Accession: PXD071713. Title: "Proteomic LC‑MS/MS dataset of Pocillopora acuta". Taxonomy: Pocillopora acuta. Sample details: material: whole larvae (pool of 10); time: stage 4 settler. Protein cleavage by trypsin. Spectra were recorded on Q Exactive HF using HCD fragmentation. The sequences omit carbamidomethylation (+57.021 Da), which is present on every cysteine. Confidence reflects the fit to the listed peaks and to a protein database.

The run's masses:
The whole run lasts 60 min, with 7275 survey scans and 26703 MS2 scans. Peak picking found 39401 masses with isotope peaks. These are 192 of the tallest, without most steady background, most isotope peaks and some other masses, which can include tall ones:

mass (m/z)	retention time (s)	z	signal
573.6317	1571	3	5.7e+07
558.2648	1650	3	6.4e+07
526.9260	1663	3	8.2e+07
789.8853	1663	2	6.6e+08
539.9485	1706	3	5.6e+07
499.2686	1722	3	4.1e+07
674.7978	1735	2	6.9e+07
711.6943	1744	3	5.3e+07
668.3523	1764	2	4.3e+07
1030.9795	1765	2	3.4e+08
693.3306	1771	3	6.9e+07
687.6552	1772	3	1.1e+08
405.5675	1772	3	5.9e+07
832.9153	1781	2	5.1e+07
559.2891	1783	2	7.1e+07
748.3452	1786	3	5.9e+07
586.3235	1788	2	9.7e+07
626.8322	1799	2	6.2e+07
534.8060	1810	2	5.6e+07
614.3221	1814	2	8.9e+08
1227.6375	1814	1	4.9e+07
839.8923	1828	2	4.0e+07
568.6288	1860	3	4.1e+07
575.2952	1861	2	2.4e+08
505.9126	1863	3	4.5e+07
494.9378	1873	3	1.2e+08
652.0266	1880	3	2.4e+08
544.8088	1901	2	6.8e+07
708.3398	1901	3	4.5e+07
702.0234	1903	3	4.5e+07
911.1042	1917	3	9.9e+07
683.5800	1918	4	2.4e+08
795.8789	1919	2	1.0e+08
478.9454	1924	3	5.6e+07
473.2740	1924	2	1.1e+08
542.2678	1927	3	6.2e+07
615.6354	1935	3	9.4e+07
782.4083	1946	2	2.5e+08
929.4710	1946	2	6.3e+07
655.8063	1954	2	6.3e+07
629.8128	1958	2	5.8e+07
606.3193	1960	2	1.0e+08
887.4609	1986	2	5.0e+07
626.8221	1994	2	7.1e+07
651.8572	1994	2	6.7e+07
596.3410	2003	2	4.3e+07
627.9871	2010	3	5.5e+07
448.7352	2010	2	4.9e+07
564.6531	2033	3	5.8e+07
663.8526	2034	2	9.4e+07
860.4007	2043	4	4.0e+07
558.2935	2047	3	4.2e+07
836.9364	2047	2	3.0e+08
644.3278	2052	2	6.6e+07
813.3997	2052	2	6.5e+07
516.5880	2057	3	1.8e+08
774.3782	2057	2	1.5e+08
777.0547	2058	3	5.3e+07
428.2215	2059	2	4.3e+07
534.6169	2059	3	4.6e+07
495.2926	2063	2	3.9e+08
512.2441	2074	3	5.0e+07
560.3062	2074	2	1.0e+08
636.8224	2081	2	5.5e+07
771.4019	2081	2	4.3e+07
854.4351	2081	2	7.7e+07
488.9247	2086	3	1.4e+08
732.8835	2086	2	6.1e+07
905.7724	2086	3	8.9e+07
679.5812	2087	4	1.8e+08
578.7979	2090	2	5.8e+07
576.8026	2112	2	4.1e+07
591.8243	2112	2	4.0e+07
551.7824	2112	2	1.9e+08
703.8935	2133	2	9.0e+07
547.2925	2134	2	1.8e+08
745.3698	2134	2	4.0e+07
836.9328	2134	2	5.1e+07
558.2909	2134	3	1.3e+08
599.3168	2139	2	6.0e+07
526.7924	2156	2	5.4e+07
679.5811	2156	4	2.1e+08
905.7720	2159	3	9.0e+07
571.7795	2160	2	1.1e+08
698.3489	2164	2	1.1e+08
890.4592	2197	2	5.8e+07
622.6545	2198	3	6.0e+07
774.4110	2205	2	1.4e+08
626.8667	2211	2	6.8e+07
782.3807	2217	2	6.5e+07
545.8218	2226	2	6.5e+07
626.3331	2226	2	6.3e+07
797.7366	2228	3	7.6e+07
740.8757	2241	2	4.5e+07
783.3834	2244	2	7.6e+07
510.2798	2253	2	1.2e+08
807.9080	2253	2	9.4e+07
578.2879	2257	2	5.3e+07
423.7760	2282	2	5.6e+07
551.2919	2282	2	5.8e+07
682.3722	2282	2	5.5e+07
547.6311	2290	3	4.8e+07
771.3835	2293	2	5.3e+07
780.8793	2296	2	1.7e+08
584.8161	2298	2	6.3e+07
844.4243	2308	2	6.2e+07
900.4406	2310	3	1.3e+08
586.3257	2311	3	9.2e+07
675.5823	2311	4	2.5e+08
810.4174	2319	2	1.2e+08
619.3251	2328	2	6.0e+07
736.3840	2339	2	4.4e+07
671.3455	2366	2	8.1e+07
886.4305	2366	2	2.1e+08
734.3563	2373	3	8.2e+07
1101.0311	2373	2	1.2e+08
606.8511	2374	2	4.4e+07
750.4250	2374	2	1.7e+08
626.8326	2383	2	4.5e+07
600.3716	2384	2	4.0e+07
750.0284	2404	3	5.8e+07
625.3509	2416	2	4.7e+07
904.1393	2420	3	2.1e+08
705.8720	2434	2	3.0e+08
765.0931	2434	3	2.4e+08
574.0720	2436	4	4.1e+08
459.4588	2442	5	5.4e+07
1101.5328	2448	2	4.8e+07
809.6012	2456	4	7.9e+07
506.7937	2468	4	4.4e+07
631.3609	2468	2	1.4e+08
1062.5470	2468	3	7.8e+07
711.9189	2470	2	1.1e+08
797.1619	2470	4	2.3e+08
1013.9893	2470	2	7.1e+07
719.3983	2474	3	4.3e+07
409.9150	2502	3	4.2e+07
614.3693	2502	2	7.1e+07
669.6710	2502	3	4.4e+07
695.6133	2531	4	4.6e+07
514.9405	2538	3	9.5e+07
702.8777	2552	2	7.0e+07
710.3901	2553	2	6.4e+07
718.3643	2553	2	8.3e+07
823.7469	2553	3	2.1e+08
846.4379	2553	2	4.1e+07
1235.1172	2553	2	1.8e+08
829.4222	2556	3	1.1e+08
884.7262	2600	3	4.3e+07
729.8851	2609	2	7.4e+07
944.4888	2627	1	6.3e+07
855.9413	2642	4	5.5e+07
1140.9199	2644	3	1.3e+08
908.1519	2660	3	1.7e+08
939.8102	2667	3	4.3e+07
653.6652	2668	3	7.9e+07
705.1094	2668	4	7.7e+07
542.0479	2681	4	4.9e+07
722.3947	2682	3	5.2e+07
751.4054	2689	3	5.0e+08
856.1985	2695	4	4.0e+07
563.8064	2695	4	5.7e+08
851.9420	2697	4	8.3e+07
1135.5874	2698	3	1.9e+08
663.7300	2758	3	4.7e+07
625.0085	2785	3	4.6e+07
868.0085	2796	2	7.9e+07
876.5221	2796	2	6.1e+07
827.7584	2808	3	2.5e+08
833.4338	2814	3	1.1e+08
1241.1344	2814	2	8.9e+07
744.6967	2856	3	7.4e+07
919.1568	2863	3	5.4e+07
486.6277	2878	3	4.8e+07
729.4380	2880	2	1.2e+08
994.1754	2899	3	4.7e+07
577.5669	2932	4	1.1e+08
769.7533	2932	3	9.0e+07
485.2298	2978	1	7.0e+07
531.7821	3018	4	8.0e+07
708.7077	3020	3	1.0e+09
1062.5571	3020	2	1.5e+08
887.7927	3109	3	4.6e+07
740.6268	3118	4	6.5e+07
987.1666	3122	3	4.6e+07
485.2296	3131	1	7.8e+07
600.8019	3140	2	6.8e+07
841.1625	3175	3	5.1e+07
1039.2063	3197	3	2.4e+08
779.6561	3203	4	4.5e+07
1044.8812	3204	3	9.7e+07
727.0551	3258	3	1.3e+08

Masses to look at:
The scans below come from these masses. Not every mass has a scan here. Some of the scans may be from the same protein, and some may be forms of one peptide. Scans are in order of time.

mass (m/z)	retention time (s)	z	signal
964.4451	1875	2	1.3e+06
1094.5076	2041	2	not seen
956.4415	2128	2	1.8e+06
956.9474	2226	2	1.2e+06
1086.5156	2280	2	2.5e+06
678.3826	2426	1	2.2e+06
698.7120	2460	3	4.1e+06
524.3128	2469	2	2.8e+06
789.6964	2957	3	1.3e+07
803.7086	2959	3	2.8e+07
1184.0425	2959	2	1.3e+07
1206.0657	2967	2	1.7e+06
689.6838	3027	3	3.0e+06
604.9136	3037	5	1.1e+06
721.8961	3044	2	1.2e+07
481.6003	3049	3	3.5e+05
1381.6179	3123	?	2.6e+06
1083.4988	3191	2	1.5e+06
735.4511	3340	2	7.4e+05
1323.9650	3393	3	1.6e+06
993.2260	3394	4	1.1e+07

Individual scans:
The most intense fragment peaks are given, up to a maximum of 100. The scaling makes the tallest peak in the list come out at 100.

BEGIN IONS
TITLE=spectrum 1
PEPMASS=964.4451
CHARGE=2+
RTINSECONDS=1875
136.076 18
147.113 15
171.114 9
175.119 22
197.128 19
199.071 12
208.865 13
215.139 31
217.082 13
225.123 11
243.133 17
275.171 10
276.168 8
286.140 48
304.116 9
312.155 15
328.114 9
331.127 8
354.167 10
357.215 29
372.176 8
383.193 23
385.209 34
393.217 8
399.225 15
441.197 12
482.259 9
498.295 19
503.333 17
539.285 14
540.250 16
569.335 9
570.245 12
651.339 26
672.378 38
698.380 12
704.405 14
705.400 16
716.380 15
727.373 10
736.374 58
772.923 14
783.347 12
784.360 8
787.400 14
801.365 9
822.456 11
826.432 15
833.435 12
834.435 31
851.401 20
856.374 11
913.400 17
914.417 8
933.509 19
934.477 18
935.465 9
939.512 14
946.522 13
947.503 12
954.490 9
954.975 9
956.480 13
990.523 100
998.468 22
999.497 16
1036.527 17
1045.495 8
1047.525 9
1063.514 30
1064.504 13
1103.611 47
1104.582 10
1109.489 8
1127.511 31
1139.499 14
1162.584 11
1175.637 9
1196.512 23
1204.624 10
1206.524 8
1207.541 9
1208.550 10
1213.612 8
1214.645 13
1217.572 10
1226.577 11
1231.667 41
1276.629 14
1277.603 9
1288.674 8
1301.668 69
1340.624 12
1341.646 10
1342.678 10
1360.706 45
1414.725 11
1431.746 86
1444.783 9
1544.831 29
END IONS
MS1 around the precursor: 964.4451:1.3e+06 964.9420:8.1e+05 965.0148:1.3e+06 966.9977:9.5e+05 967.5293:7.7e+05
ID: EIESENVEFDPVM[Oxidation]M[Oxidation]VK, 90%
Source protein: Uncharacterized protein (pdam_00024073, A0A3M6U0K1, Pocillopora damicornis)
Labelled peaks: 147.113: y1, 215.139: a2, 225.123: b2-H2O, 243.133: b2, 354.167: b3-H2O, 372.176: b3, 393.217: y3, 441.197: b4-H2O, 540.250: y4, 570.245: b5-H2O, 672.378: y6-CH4SO, 736.374: y6, 783.347: b7-H2O, 787.400: y7-CH4SO, 801.365: b7, 851.401: y7, 934.477: y8-CH4SO, 998.468: y8, 1063.514: y9-CH4SO, 1127.511: y9, 1162.584: y10-CH4SO, 1226.577: y10, 1276.629: y11-CH4SO, 1340.624: y11

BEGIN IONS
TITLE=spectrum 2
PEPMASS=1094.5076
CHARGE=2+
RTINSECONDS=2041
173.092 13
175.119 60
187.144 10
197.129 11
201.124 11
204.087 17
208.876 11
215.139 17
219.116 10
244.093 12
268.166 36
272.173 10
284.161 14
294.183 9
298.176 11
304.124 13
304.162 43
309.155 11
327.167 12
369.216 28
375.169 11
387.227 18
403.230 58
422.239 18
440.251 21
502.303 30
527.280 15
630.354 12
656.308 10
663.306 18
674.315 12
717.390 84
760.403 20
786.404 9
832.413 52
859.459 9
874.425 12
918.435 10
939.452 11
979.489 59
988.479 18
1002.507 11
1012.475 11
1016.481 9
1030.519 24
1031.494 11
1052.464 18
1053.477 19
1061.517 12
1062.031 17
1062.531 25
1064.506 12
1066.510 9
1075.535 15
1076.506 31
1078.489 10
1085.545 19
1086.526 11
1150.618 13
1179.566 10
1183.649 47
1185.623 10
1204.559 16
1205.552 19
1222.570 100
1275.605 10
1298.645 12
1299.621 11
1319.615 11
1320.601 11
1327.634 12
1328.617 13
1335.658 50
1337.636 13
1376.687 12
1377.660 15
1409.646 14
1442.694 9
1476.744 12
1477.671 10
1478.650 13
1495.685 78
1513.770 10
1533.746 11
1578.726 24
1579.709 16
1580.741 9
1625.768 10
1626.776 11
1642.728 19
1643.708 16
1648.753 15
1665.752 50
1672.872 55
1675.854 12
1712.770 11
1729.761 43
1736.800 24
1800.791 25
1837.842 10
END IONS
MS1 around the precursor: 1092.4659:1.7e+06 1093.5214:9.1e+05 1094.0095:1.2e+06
ID: ATLTASM[Oxidation]CLENFDSQVVER isolated at M+1, 99%
Source protein: Actin-related protein 2/3 complex subunit 4 (pdam_00019777, A0A3M6T475, Pocillopora damicornis)
Labelled peaks: 173.092: b2, 175.119: y1, 187.144: int(TL-CO), 197.129: int(TL-H2O), 215.139: int(TL), 244.093: int(EN), 268.166: b3-H2O, 304.162: y2, 369.216: b4-H2O, 387.227: b4, 403.230: y3, 440.251: b5-H2O, 502.303: y4, 527.280: b6-H2O, 630.354: y5, 674.315: b7-H2O, 717.390: y6, 832.413: y7, 979.489: y8, 1076.506: y9-NH3, 1204.559: y10-H2O, 1205.552: y10-NH3, 1222.570: y10, 1335.658: y11, 1477.671: y12-H2O, 1478.650: y12-NH3, 1495.685: y12, 1578.726: y13-CH4SO, 1642.728: y13, 1665.752: y14-CH4SO, 1729.761: y14, 1736.800: y15-CH4SO, 1800.791: y15, 1837.842: y16-CH4SO

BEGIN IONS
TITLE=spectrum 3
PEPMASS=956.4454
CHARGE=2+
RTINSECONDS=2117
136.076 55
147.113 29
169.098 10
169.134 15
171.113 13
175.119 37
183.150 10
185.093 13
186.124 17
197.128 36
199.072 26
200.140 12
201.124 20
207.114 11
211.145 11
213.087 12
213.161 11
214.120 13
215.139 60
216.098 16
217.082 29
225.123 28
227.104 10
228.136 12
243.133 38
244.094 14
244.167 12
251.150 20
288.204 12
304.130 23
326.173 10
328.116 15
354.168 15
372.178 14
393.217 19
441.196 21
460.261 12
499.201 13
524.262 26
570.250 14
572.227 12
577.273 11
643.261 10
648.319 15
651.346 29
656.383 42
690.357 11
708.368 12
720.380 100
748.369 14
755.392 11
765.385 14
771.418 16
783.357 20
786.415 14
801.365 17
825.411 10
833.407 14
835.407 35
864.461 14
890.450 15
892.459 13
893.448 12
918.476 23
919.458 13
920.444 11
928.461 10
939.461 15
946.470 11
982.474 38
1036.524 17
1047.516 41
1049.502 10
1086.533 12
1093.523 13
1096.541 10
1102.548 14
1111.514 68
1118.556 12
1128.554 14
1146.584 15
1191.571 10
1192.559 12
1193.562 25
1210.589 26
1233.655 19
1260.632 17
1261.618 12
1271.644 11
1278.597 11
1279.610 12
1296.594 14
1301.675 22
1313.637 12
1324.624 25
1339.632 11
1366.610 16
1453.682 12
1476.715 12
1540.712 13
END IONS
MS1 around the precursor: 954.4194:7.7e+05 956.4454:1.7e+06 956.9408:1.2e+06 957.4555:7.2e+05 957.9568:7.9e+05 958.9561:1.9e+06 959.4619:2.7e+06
Against scan 1, this peptide measures about 16.00 Da lighter. The peaks in common include scan 1's b2, b3, b7, y1 and y3. Shifted by that mass: scan 1's y4 to 524.262, y6 to 720.380, y7 to 835.407, y8 to 982.474, y9 to 1111.514.
ID: EIESENVEFDPVMM[Oxidation]VK, 85%
Source protein: Uncharacterized protein (pdam_00024073, A0A3M6U0K1, Pocillopora damicornis)
Labelled peaks: 147.113: y1, 215.139: a2, 225.123: b2-H2O, 243.133: b2, 354.168: b3-H2O, 372.178: b3, 393.217: y3, 441.196: b4-H2O, 460.261: y4-CH4SO, 524.262: y4, 570.250: b5-H2O, 656.383: y6-CH4SO, 720.380: y6, 783.357: b7-H2O, 801.365: b7, 835.407: y7, 918.476: y8-CH4SO, 982.474: y8, 1047.516: y9-CH4SO, 1093.523: y9-H2O, 1111.514: y9, 1146.584: y10-CH4SO, 1192.559: y10-H2O, 1193.562: y10-NH3, 1210.589: y10, 1260.632: y11-CH4SO, 1324.624: y11, 1453.682: y12, 1476.715: y13-CH4SO, 1540.712: y13

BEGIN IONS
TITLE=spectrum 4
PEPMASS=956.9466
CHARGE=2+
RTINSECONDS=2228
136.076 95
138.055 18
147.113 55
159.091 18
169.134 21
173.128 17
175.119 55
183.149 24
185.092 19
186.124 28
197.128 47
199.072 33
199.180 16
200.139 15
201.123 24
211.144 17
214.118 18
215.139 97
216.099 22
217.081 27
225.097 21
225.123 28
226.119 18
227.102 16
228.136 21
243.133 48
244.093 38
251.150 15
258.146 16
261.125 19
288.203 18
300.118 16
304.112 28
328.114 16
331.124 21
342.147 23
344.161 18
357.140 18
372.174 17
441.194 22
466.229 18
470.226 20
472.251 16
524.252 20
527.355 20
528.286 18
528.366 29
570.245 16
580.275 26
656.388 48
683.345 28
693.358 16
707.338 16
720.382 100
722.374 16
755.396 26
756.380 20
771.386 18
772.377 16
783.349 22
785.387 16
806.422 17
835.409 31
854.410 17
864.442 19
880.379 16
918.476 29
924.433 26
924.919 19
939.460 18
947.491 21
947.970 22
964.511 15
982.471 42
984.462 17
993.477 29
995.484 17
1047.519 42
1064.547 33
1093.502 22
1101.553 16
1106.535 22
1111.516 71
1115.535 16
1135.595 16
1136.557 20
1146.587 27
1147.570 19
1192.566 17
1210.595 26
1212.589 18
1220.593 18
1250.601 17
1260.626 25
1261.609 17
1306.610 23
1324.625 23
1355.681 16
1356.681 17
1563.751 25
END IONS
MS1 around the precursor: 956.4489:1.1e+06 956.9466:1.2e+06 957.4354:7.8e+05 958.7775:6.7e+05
ID: EIESENVEFDPVMM[Oxidation]VK isolated at M+1, 50%; alternatively EIESENVEFDPVM[Oxidation]MVK isolated at M+1, 50%
The site of the modification is ambiguous.
Source protein: Uncharacterized protein (pdam_00024073, A0A3M6U0K1, Pocillopora damicornis)
Labelled peaks under the best match: 147.113: y1, 215.139: a2, 225.123: b2-H2O, 243.133: b2, 331.124: int(SEN), 372.174: b3, 441.194: b4-H2O, 524.252: y4, 570.245: b5-H2O, 720.382: y6, 783.349: b7-H2O, 835.409: y7, 918.476: y8-CH4SO, 924.433: precursor-CH4SO++, 982.471: y8, 1047.519: y9-CH4SO, 1093.502: y9-H2O, 1111.516: y9, 1146.587: y10-CH4SO, 1192.566: y10-H2O, 1210.595: y10, 1260.626: y11-CH4SO, 1306.610: y11-H2O, 1324.625: y11

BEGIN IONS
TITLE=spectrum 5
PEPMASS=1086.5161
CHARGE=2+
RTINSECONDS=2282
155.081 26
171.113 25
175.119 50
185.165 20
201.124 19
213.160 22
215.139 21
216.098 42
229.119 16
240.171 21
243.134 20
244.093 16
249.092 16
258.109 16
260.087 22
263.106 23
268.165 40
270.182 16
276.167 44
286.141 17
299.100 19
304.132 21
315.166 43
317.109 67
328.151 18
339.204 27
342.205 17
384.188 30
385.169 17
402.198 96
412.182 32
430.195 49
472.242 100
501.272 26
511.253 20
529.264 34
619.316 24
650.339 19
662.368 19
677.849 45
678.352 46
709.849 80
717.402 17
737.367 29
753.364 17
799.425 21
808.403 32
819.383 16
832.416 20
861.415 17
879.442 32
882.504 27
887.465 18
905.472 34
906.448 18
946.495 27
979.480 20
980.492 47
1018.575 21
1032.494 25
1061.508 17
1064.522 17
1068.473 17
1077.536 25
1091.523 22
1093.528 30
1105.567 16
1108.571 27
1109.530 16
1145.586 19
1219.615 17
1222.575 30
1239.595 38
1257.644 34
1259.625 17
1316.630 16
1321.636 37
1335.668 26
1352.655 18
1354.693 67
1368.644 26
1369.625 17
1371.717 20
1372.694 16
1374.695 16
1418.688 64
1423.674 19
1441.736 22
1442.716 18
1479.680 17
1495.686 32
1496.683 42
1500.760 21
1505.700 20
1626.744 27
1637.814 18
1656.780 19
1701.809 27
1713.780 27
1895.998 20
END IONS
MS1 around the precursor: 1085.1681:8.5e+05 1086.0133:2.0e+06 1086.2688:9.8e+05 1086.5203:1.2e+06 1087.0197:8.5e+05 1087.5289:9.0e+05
ID: ATLTASMCLENFDSQVVER isolated at M+1, 90%
Source protein: Actin-related protein 2/3 complex subunit 4 (pdam_00019777, A0A3M6T475, Pocillopora damicornis)
Labelled peaks: 155.081: b2-H2O, 175.119: y1, 268.165: b3-H2O, 717.402: y6, 832.416: y7, 979.480: y8, 980.492: y8 M+1, 1093.528: y9, 1222.575: y10, 1335.668: y11, 1495.686: y12, 1496.683: y12 M+1, 1626.744: y13, 1713.780: y14

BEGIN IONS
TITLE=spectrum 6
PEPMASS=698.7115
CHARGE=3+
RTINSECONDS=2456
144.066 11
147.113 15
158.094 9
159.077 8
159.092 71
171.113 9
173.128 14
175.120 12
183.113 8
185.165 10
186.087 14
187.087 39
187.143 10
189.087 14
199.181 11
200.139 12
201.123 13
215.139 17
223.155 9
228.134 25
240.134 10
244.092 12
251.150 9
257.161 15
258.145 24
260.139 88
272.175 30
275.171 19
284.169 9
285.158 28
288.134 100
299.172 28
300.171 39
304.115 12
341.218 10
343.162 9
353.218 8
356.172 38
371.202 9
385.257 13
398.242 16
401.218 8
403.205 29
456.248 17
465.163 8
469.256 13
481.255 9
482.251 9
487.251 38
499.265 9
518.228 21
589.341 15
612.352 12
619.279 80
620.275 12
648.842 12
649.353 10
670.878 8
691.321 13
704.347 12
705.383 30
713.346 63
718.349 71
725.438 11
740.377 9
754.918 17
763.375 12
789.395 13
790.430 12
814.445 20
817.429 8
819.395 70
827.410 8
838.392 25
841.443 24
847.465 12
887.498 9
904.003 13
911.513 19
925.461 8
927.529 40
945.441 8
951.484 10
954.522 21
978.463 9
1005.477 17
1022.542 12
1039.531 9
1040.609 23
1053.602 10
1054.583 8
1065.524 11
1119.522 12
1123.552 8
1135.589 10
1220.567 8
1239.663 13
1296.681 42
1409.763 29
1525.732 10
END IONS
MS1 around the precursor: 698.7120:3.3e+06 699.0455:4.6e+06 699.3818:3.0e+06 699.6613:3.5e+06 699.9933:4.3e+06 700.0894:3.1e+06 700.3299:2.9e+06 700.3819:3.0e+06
ID: TWINAVLGGEVLKPEPDQK, 99%
Source protein: Transgelin (PMEA_00009078, A0AAU9WPK0, Pocillopora meandrina)
Labelled peaks: 147.113: y1, 159.092: imm(W), 187.087: y3-NH3++, 228.134: int(LGG), 244.092: int(GGE), 257.161: y2-H2O, 258.145: y2-NH3, 260.139: a2, 275.171: y2, 285.158: int(NAV), 288.134: b2, 299.172: int(INA), 341.218: int(AVLG), 343.162: int(GGEV), 398.242: int(INAV), 401.218: b3, 469.256: y8-NH3++, 487.251: y4, 648.842: y12++, 705.383: y13++, 713.346: y6, 754.918: y14++, 790.430: y15++, 841.443: y7, 847.465: y16++, 904.003: y17++, 954.522: y8, 1053.602: y9, 1239.663: y11, 1296.681: y12, 1409.763: y13

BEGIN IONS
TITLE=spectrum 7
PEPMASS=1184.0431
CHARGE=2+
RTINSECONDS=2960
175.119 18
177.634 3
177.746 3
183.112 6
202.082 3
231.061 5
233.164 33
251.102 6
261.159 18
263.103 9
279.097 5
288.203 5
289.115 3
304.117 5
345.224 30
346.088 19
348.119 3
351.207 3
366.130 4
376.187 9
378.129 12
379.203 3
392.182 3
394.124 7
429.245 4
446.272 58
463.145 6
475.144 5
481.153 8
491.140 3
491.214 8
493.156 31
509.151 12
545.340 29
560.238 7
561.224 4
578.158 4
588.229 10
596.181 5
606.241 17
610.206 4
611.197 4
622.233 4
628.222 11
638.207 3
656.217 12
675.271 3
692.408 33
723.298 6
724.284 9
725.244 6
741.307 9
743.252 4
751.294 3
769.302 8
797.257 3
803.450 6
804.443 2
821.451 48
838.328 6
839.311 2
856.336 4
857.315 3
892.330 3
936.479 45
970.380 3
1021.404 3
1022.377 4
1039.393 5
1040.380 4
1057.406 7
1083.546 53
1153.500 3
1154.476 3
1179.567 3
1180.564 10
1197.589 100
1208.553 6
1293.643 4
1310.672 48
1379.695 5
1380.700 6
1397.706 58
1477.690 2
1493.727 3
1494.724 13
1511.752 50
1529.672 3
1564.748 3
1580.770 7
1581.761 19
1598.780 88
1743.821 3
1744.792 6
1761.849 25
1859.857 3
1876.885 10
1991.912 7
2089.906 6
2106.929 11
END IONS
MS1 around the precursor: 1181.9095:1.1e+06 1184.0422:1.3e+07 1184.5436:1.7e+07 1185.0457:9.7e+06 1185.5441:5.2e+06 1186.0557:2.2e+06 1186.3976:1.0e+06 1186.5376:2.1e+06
ID: IFDDDYSNSLNFDEFVTGLR, 99%
Source protein: EF-hand domain-containing protein (pdam_00013250, A0A3M6TII7, Pocillopora damicornis)
Labelled peaks: 175.119: y1, 202.082: int(SN), 231.061: int(DD), 233.164: a2, 251.102: int(YS), 261.159: b2, 263.103: int(FD), 279.097: int(DY), 288.203: y2, 289.115: int(SNS), 345.224: y3, 346.088: int(DDD), 348.119: int(DYS-H2O), 366.130: int(DYS), 376.187: b3, 378.129: int(FDD), 394.124: int(DDY), 429.245: y4-NH3, 446.272: y4, 481.153: int(DDYS), 491.214: b4, 493.156: int(FDDD), 509.151: int(DDDY), 545.340: y5, 588.229: b5-H2O, 606.241: b5, 692.408: y6, 741.307: a6, 751.294: b6-H2O, 769.302: b6, 821.451: y7, 838.328: b7-H2O, 856.336: b7, 936.479: y8, 970.380: b8, 1039.393: b9-H2O, 1040.380: b9-NH3, 1057.406: b9, 1083.546: y9, 1180.564: y10-NH3, 1197.589: y10, 1293.643: y11-NH3, 1310.672: y11, 1379.695: y12-H2O, 1380.700: y12-H2O M+1, 1397.706: y12, 1493.727: y13-H2O, 1494.724: y13-NH3, 1511.752: y13, 1580.770: y14-H2O, 1581.761: y14-NH3, 1598.780: y14, 1743.821: y15-H2O, 1761.849: y15, 1859.857: y16-NH3, 1876.885: y16, 1991.912: y17, 2089.906: y18-NH3, 2106.929: y18

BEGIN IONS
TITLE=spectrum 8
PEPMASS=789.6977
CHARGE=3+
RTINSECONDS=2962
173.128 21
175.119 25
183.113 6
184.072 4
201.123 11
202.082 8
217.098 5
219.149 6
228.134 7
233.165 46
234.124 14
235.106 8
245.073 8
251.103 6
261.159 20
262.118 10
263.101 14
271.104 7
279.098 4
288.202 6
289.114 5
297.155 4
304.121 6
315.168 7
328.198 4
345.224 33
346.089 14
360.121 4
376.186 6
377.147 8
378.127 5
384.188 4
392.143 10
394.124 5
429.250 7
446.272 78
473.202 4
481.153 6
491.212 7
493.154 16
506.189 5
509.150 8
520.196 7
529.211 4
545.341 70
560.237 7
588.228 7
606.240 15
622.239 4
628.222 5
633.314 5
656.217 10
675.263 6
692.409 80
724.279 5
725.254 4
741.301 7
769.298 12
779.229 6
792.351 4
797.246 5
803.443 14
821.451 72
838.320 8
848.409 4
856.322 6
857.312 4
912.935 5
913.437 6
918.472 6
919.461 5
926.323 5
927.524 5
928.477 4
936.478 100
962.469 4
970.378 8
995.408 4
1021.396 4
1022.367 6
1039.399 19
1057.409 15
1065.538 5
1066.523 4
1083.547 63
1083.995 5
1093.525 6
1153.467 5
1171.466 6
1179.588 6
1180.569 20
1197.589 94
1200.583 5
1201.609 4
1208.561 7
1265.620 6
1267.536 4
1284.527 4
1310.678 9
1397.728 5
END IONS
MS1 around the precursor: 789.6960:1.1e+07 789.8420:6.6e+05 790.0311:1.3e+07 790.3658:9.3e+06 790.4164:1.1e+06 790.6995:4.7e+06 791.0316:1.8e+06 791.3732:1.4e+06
The same neutral mass as scan 7, in a different charge state and at about the same time. Shared peaks include scan 7's y4, y5, y6, y7, y8, y9, y10 and y11.
ID: IFDDDYSNSLNFDEFVTGLR, 99%
Source protein: EF-hand domain-containing protein (pdam_00013250, A0A3M6TII7, Pocillopora damicornis)
Labelled peaks: 173.128: int(SL-CO), 175.119: y1, 183.113: int(SL-H2O), 184.072: int(SN-H2O), 201.123: int(SL), 202.082: int(SN), 228.134: int(LN), 233.165: a2, 234.124: int(NF-CO), 235.106: int(FD-CO), 251.103: int(YS), 261.159: b2, 262.118: int(NF), 263.101: int(FD), 271.104: int(SNS-H2O), 279.098: int(DY), 288.202: y2, 289.114: int(SNS), 297.155: int(NSL-H2O), 315.168: int(NSL), 328.198: y3-NH3, 345.224: y3, 346.089: int(DDD), 376.186: b3, 377.147: int(NFD), 378.127: int(FDD), 392.143: int(FDE), 394.124: int(DDY), 429.250: y4-NH3, 446.272: y4, 473.202: b4-H2O, 481.153: int(DDYS), 491.212: b4, 493.154: int(FDDD), 506.189: int(NFDE), 509.150: int(DDDY), 545.341: y5, 588.228: b5-H2O, 606.240: b5, 692.409: y6, 769.298: b6, 803.443: y7-H2O, 821.451: y7, 838.320: b7-H2O, 918.472: y8-H2O, 936.478: y8, 970.378: b8, 1039.399: b9-H2O, 1057.409: b9, 1065.538: y9-H2O, 1066.523: y9-NH3, 1083.547: y9, 1153.467: b10-NH3, 1179.588: y10-H2O, 1180.569: y10-NH3, 1197.589: y10, 1284.527: b11, 1310.678: y11

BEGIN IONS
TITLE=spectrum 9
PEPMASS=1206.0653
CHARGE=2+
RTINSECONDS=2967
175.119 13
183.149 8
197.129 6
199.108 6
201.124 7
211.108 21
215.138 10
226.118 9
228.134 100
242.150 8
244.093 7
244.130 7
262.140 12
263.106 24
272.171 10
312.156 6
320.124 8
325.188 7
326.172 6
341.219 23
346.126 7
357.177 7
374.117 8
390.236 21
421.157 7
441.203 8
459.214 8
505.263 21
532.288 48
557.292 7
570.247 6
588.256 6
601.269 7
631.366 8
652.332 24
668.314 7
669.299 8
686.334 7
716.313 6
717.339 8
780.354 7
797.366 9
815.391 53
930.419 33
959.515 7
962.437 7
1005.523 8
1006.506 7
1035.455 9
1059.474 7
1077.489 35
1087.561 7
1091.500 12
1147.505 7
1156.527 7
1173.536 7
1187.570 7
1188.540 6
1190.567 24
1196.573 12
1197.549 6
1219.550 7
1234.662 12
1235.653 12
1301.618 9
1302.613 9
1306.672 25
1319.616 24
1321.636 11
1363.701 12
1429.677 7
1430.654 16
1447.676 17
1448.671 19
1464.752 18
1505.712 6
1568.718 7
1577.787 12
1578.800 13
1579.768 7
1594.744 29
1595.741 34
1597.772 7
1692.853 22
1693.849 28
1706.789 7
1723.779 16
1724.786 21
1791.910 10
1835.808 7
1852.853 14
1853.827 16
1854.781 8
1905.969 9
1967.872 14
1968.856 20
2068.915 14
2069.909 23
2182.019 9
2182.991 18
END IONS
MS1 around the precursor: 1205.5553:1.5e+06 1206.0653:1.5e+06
ID: VQLTDEEFQELFDYFDKDK isolated at M+2, 99%
Source protein: EF-hand domain-containing protein (pdam_00013250, A0A3M6TII7, Pocillopora damicornis)
Labelled peaks: 197.129: int(LT-H2O), 211.108: b2-NH3, 215.138: int(LT), 228.134: b2, 242.150: int(QL), 244.130: y2-H2O, 262.140: y2, 263.106: int(FD), 341.219: b3, 346.126: int(TDE), 374.117: int(DEE), 390.236: y3, 505.263: y4, 557.292: b5, 652.332: y5, 668.314: b6-H2O, 669.299: b6-NH3, 686.334: b6, 797.366: b7-H2O, 815.391: b7, 930.419: y7, 962.437: b8, 1059.474: y8-H2O, 1077.489: y8, 1091.500: y17++, 1173.536: y9-NH3, 1190.567: y9, 1219.550: b10, 1301.618: y10-H2O, 1302.613: y10-NH3, 1319.616: y10, 1429.677: y11-H2O, 1430.654: y11-NH3, 1447.676: y11, 1448.671: y11 M+1, 1594.744: b13, 1595.741: b13 M+1, 1706.789: y13-NH3, 1723.779: y13, 1724.786: y13 M+1, 1835.808: y14-NH3, 1852.853: y14, 1967.872: y15, 2068.915: y16, 2069.909: y16 M+1, 2182.019: y17

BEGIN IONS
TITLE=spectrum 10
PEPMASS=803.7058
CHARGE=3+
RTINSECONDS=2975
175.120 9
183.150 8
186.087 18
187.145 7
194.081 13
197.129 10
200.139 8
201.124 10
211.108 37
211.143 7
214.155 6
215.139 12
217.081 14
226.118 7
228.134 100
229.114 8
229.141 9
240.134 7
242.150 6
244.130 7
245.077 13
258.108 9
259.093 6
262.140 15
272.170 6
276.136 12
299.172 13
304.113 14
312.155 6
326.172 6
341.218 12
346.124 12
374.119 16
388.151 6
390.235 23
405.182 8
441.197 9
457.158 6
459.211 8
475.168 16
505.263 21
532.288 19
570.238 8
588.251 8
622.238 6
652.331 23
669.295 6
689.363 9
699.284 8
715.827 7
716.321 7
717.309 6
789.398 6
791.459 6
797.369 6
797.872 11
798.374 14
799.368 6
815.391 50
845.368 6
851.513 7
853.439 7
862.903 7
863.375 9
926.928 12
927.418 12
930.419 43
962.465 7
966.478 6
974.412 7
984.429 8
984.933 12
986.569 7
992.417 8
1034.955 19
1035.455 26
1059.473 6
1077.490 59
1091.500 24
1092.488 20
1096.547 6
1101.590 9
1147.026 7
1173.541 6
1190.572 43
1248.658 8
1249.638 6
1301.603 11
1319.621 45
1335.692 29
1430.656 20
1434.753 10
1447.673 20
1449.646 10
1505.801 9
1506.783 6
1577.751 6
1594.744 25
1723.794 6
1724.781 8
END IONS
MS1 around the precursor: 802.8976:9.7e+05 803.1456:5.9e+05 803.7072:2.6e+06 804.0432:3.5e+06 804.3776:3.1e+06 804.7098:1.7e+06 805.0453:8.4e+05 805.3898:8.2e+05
ID: VQLTDEEFQELFDYFDKDK, 99%
Source protein: EF-hand domain-containing protein (pdam_00013250, A0A3M6TII7, Pocillopora damicornis)
Labelled peaks: 187.145: int(LT-CO), 197.129: int(LT-H2O), 200.139: a2, 211.108: b2-NH3, 214.155: int(QL-CO), 215.139: int(LT), 217.081: int(TD), 228.134: b2, 242.150: int(QL), 244.130: y2-H2O, 245.077: int(DE), 258.108: int(QE), 259.093: int(EE), 262.140: y2, 276.136: int(FQ), 341.218: b3, 346.124: int(TDE), 374.119: int(DEE), 390.235: y3, 459.211: int(LTDE), 475.168: int(TDEE), 505.263: y4, 652.331: y5, 715.827: y11-NH3++, 797.369: b7-H2O, 797.872: y12++, 798.374: y6-NH3, 926.928: y14++, 930.419: y7, 984.429: y15++, 984.933: y15++ M+1, 1034.955: y16++, 1035.455: y16++ M+1, 1059.473: y8-H2O, 1077.490: y8, 1091.500: y17++, 1147.026: y18-NH3++, 1173.541: y9-NH3, 1190.572: y9, 1301.603: y10-H2O, 1319.621: y10, 1430.656: y11-NH3, 1447.673: y11, 1594.744: b13, 1723.794: y13

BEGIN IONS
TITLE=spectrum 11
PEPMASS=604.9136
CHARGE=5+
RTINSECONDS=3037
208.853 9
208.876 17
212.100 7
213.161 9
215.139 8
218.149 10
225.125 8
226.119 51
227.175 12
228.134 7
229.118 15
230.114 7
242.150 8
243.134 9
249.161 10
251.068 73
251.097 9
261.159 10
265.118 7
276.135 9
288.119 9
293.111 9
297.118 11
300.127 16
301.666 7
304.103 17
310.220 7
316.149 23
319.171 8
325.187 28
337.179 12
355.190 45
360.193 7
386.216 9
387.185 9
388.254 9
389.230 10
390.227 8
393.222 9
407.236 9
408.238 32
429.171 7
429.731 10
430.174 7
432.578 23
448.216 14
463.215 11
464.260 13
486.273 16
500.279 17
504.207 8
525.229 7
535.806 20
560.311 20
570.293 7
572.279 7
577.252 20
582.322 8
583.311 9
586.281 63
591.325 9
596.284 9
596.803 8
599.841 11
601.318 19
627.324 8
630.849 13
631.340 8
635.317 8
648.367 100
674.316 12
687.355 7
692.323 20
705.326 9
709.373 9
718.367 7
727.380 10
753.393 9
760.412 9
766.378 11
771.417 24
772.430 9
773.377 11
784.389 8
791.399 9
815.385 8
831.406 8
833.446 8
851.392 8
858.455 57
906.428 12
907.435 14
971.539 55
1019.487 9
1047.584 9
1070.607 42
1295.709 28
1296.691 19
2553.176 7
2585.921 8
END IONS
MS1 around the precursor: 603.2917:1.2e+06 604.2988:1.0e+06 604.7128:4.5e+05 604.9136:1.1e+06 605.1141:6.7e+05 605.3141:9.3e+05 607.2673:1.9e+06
ID: SDIFQTVDLYEGQNIPQVISGLHAFAR isolated at M+2, 95%
Source protein: Transgelin (PMEA_00009078, A0AAU9WPK0, Pocillopora meandrina)
Labelled peaks: 300.127: int(GQN), 316.149: b3, 325.187: int(NIP), 386.216: y7++, 393.222: y3, 429.171: int(EGQN), 429.731: y8++, 432.578: y12+++, 463.215: b4, 464.260: y4, 486.273: y9++, 535.806: y10++, 582.322: int(PQVISG), 591.325: y11-NH3++, 599.841: y11++, 601.318: y5, 648.367: y12++, 674.316: b6-H2O, 692.323: b6, 771.417: y7, 773.377: b7-H2O, 791.399: b7, 858.455: y8, 906.428: b8, 907.435: b8 M+1, 971.539: y9, 1070.607: y10, 1295.709: y12

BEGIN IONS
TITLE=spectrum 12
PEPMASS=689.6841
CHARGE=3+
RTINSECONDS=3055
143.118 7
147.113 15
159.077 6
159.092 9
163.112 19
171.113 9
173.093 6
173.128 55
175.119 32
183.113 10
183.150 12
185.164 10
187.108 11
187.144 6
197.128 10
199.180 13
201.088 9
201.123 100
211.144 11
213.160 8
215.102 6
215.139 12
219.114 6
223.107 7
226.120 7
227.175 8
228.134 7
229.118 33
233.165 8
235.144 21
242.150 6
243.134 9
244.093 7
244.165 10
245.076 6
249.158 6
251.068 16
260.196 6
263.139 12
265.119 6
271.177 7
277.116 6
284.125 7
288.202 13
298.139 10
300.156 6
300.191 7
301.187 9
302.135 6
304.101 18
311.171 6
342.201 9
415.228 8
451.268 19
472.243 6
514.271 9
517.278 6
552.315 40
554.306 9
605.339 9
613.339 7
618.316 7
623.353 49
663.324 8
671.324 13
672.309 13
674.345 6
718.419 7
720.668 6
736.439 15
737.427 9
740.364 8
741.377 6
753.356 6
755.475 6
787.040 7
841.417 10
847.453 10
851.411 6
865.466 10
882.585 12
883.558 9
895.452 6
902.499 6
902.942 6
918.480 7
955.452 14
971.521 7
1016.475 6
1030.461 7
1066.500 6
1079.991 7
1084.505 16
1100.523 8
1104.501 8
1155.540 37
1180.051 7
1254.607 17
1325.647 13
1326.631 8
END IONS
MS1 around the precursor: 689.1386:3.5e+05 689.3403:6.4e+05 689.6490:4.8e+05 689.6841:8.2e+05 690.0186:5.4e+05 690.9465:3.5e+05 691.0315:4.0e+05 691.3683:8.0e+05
ID: DLIDSVVAVAENTADEHIR, 99%
Source protein: Afadin (pdam_00007299, A0A3M6V1P8, Pocillopora damicornis)
Labelled peaks: 175.119: y1, 201.123: a2, 229.118: b2, 242.150: int(AVA), 271.177: y2-NH3, 284.125: int(DSV-H2O), 288.202: y2, 300.156: int(VAE), 302.135: int(DSV), 342.201: b3, 554.306: y4, 663.324: y12++, 740.364: y6, 841.417: y7, 955.452: y8, 1066.500: y9-H2O, 1084.505: y9, 1155.540: y10, 1254.607: y11, 1325.647: y12

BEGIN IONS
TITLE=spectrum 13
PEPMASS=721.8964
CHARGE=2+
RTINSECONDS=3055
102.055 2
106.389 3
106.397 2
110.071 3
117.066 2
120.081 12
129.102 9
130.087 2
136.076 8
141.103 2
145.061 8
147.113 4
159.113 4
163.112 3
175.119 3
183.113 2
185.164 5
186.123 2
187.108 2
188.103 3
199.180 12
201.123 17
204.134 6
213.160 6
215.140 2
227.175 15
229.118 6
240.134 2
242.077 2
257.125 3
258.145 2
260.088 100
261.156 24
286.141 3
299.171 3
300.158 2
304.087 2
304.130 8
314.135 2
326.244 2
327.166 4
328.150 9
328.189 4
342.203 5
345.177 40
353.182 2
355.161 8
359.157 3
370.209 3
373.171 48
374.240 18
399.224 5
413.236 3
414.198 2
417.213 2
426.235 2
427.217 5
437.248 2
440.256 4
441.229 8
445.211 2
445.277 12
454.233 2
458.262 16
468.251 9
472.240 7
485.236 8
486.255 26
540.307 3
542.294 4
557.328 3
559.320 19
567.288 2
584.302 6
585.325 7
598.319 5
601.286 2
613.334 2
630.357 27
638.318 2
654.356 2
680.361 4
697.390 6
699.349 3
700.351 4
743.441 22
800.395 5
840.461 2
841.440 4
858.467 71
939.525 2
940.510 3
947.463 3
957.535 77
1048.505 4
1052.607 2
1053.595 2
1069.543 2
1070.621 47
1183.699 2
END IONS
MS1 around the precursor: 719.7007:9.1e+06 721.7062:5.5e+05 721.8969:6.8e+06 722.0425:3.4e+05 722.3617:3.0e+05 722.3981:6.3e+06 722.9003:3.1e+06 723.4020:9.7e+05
ID: SGDILVDLANALGGK, 99%
Source protein: Transgelin (PMEA_00009078, A0AAU9WPK0, Pocillopora meandrina)
Labelled peaks: 117.066: a2, 129.102: y1-H2O, 130.087: y1-NH3, 145.061: b2, 147.113: y1, 185.164: int(LV-CO), 186.123: y2-H2O, 187.108: y2-NH3, 199.180: int(IL-CO), 201.123: int(DI-CO), 204.134: y2, 213.160: int(LV), 227.175: int(IL), 229.118: int(DI), 242.077: b3-H2O, 257.125: int(ANA), 260.088: b3, 261.156: y3, 286.141: int(GDI), 299.171: int(LAN), 326.244: int(ILV), 328.189: int(LVD), 342.203: int(DIL), 345.177: a4, 355.161: b4-H2O, 370.209: int(LANA), 373.171: b4, 374.240: y4, 399.224: int(GDIL), 414.198: int(DLAN), 445.277: y5, 458.262: a5, 486.255: b5, 542.294: y6-NH3, 557.328: a6, 559.320: y6, 585.325: b6, 613.334: y7-NH3, 630.357: y7, 700.351: b7, 743.441: y8, 840.461: y9-H2O, 841.440: y9-NH3, 858.467: y9, 939.525: y10-H2O, 940.510: y10-NH3, 957.535: y10, 1052.607: y11-H2O, 1053.595: y11-NH3, 1069.543: b11, 1070.621: y11, 1183.699: y12

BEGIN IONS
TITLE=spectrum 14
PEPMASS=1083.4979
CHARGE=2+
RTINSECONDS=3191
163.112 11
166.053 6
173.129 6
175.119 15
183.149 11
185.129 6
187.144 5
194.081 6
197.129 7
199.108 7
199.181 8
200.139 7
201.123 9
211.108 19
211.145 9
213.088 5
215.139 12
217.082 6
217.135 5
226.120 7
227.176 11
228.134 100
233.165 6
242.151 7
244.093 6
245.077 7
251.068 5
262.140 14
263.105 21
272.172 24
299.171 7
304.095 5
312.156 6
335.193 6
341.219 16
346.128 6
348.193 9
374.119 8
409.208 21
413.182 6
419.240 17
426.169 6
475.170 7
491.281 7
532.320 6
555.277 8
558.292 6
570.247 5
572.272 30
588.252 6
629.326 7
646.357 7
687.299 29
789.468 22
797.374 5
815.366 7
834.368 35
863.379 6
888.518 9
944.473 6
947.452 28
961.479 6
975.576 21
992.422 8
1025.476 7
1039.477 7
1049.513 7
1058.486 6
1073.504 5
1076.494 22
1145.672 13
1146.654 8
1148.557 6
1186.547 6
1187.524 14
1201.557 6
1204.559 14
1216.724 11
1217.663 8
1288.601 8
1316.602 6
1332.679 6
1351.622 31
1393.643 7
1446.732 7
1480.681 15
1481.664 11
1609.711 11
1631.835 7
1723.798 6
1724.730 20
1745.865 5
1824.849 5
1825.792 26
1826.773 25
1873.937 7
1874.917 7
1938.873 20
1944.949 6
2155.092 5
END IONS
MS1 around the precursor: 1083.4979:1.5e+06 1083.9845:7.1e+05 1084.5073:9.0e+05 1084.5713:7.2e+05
Against scan 10, this peptide measures about 243.11 Da lighter. Recurring here: scan 10's b2, b3 and y2. Shifted by that mass: scan 10's y5 to 409.208 (y3 here), y7 to 687.299 (y5 here), y8 to 834.368 (y6 here), y9 to 947.452 (y7 here), y10 to 1076.494 (y8 here).
ID: VQLTDEEFQELFDYFDK, 99%
Source protein: EF-hand domain-containing protein (pdam_00013250, A0A3M6TII7, Pocillopora damicornis)
Labelled peaks: 187.144: int(LT-CO), 197.129: int(LT-H2O), 200.139: a2, 211.108: b2-NH3, 215.139: int(LT), 217.082: int(TD), 228.134: b2, 242.151: int(QL), 245.077: int(DE), 262.140: y2, 263.105: int(FD), 341.219: b3, 346.128: int(TDE), 374.119: int(DEE), 409.208: y3, 426.169: int(FDY), 475.170: int(TDEE), 572.272: y4, 687.299: y5, 797.374: b7-H2O, 834.368: y6, 947.452: y7, 1058.486: y8-H2O, 1076.494: y8, 1186.547: y9-H2O, 1187.524: y9-NH3, 1204.559: y9, 1351.622: y10, 1480.681: y11, 1609.711: y12, 1724.730: y13, 1825.792: y14, 1938.873: y15

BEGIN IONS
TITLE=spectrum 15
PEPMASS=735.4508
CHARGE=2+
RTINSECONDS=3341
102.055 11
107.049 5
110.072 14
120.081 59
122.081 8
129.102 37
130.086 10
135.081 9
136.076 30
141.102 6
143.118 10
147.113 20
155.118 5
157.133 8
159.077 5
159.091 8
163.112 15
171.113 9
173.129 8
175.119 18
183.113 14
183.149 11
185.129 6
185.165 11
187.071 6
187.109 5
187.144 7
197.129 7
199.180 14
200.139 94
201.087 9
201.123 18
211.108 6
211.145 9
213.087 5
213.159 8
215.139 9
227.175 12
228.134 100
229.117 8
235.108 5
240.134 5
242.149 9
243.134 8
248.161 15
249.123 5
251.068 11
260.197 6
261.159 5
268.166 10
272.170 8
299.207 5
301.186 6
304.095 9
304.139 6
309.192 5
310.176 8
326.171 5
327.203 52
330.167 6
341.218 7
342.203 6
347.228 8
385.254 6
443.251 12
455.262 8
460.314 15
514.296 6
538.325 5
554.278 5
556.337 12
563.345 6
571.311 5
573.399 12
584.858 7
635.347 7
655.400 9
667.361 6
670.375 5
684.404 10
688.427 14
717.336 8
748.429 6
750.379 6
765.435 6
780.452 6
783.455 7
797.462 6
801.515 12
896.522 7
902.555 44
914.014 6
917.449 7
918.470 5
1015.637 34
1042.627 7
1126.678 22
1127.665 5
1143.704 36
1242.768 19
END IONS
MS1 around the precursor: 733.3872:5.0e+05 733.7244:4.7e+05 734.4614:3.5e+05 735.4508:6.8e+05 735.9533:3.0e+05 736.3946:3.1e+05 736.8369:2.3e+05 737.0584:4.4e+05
ID: NLVQITLDILVTK, 99%
Source protein: COMM domain-containing protein 3 (pdam_00013534, A0A3M6TCR3, Pocillopora damicornis)
Labelled peaks: 129.102: y1-H2O, 130.086: y1-NH3, 147.113: y1, 173.129: int(VT-CO), 183.113: int(VT-H2O), 185.165: int(LV-CO), 187.144: int(IT-CO), 197.129: int(IT-H2O), 199.180: int(IL-CO), 200.139: a2, 201.123: int(VT), 211.108: b2-NH3, 213.159: int(LV), 215.139: int(IT), 227.175: int(IL), 228.134: b2, 229.117: int(LD), 242.149: int(QI), 248.161: y2, 299.207: a3, 309.192: b3-H2O, 310.176: b3-NH3, 327.203: b3, 330.167: int(TLD), 341.218: int(LVQ), 342.203: int(LDI), 347.228: y3, 443.251: int(ITLD), 455.262: b4, 460.314: y4, 563.345: y10-H2O++, 573.399: y5, 688.427: y6, 801.515: y7, 902.555: y8, 1015.637: y9, 1126.678: y10-NH3, 1143.704: y10, 1242.768: y11

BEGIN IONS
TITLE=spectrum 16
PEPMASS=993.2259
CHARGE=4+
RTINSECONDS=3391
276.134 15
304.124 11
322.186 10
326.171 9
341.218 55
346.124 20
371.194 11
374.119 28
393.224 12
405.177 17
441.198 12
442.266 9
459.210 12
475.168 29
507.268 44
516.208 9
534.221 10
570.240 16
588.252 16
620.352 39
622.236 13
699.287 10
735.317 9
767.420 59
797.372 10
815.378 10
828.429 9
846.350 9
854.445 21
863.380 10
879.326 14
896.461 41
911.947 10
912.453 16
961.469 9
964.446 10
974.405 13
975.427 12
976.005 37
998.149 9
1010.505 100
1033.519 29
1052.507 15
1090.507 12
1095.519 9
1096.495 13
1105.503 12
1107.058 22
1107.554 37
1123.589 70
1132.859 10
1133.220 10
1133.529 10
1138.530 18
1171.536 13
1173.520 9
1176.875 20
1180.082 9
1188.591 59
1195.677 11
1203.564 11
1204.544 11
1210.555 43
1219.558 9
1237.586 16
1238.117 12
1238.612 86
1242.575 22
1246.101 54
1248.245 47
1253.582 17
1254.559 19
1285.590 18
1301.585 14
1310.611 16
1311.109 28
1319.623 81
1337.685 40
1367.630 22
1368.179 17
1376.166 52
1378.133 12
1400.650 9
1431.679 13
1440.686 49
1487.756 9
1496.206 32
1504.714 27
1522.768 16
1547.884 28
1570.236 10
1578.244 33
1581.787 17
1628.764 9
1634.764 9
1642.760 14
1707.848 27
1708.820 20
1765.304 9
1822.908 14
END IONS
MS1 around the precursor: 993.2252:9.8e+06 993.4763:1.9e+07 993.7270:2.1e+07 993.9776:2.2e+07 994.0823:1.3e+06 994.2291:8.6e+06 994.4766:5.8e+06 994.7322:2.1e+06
Against scan 10, the neutral mass is about 1560.78 Da heavier. Shared peaks include scan 10's b3. Shifted by that mass, divided by the ion's charge: that scan's y2 to 1822.908 (y16 here), y12++ to 1578.244 (y26++ here).
ID: VQLTDEEFQELFDYFDKDKGGQVDINEFINAFR, 99%
Source protein: EF-hand domain-containing protein (pdam_00013250, A0A3M6TII7, Pocillopora damicornis)
Labelled peaks: 276.134: int(FQ), 322.186: y2, 341.218: b3, 346.124: int(TDE), 371.194: int(QEL), 374.119: int(DEE), 393.224: y3, 405.177: int(EFQ), 442.266: b4, 459.210: int(LTDE), 475.168: int(TDEE), 507.268: y4, 534.221: int(EEFQ), 620.352: y5, 767.420: y6, 797.372: b7-H2O, 815.378: b7, 854.445: y15++, 896.461: y7, 911.947: y16++, 912.453: y16++ M+1, 976.005: y17++, 1010.505: y8, 1033.519: y18++, 1052.507: y26+++, 1090.507: b9, 1095.519: y27+++, 1107.058: y19++, 1107.554: y19++ M+1, 1123.589: y9, 1138.530: y28+++, 1176.875: y29+++, 1180.082: y20-NH3++, 1188.591: y20++, 1210.555: y30+++, 1219.558: b10, 1237.586: y21-NH3++, 1238.612: y10, 1246.101: y21++, 1248.245: y31+++, 1310.611: y22-H2O++, 1311.109: y22-NH3++, 1319.623: y22++, 1337.685: y11, 1376.166: y23++, 1431.679: y24-H2O++, 1440.686: y24++, 1496.206: y25-NH3++, 1504.714: y25++, 1522.768: y13, 1578.244: y26++, 1642.760: y27++, 1822.908: y16

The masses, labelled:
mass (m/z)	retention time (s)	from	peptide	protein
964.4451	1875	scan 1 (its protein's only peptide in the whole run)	EIESENVEFDPVM[Oxidation]M[Oxidation]VK	Uncharacterized protein (A0A3M6U0K1) (rests on one peptide)
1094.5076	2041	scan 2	ATLTASM[Oxidation]CLENFDSQVVER isolated at M+1	Actin-related protein 2/3 complex subunit 4 (A0A3M6T475)
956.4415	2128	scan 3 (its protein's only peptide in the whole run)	EIESENVEFDPVMM[Oxidation]VK	Uncharacterized protein (A0A3M6U0K1) (rests on one peptide)
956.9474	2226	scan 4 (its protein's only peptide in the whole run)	EIESENVEFDPVMM[Oxidation]VK isolated at M+1 (site uncertain)	Uncharacterized protein (A0A3M6U0K1) (rests on one peptide)
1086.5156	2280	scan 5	ATLTASMCLENFDSQVVER isolated at M+1	Actin-related protein 2/3 complex subunit 4 (A0A3M6T475)
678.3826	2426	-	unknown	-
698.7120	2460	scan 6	TWINAVLGGEVLKPEPDQK	Transgelin (A0AAU9WPK0)
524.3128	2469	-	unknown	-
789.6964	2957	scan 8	IFDDDYSNSLNFDEFVTGLR	EF-hand domain-containing protein (A0A3M6TII7)
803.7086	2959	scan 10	VQLTDEEFQELFDYFDKDK	EF-hand domain-containing protein (A0A3M6TII7)
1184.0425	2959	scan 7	IFDDDYSNSLNFDEFVTGLR	EF-hand domain-containing protein (A0A3M6TII7)
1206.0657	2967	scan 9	VQLTDEEFQELFDYFDKDK isolated at M+2	EF-hand domain-containing protein (A0A3M6TII7)
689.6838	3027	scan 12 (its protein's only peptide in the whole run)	DLIDSVVAVAENTADEHIR	Afadin (A0A3M6V1P8) (rests on one peptide)
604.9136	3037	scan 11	SDIFQTVDLYEGQNIPQVISGLHAFAR isolated at M+2	Transgelin (A0AAU9WPK0)
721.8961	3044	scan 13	SGDILVDLANALGGK	Transgelin (A0AAU9WPK0)
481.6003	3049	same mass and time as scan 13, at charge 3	SGDILVDLANALGGK	Transgelin (A0AAU9WPK0)
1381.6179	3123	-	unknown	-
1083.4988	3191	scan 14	VQLTDEEFQELFDYFDK	EF-hand domain-containing protein (A0A3M6TII7)
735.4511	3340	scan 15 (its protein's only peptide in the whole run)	NLVQITLDILVTK	COMM domain-containing protein 3 (A0A3M6TCR3) (rests on one peptide)
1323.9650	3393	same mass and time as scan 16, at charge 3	VQLTDEEFQELFDYFDKDKGGQVDINEFINAFR	EF-hand domain-containing protein (A0A3M6TII7)
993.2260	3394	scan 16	VQLTDEEFQELFDYFDKDKGGQVDINEFINAFR	EF-hand domain-containing protein (A0A3M6TII7)

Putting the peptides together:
- Scans 6, 11 and 13: 3 peptides of Transgelin (PMEA_00009078, A0AAU9WPK0, Pocillopora meandrina). These scans cover residues 44-62, 70-84 and 115-141 of its 207 residues.
- Scans 7, 8, 9, 10, 14 and 16: 4 peptides of EF-hand domain-containing protein (pdam_00013250, A0A3M6TII7, Pocillopora damicornis). These scans cover residues 31-50 and 54-86 of its 188 residues.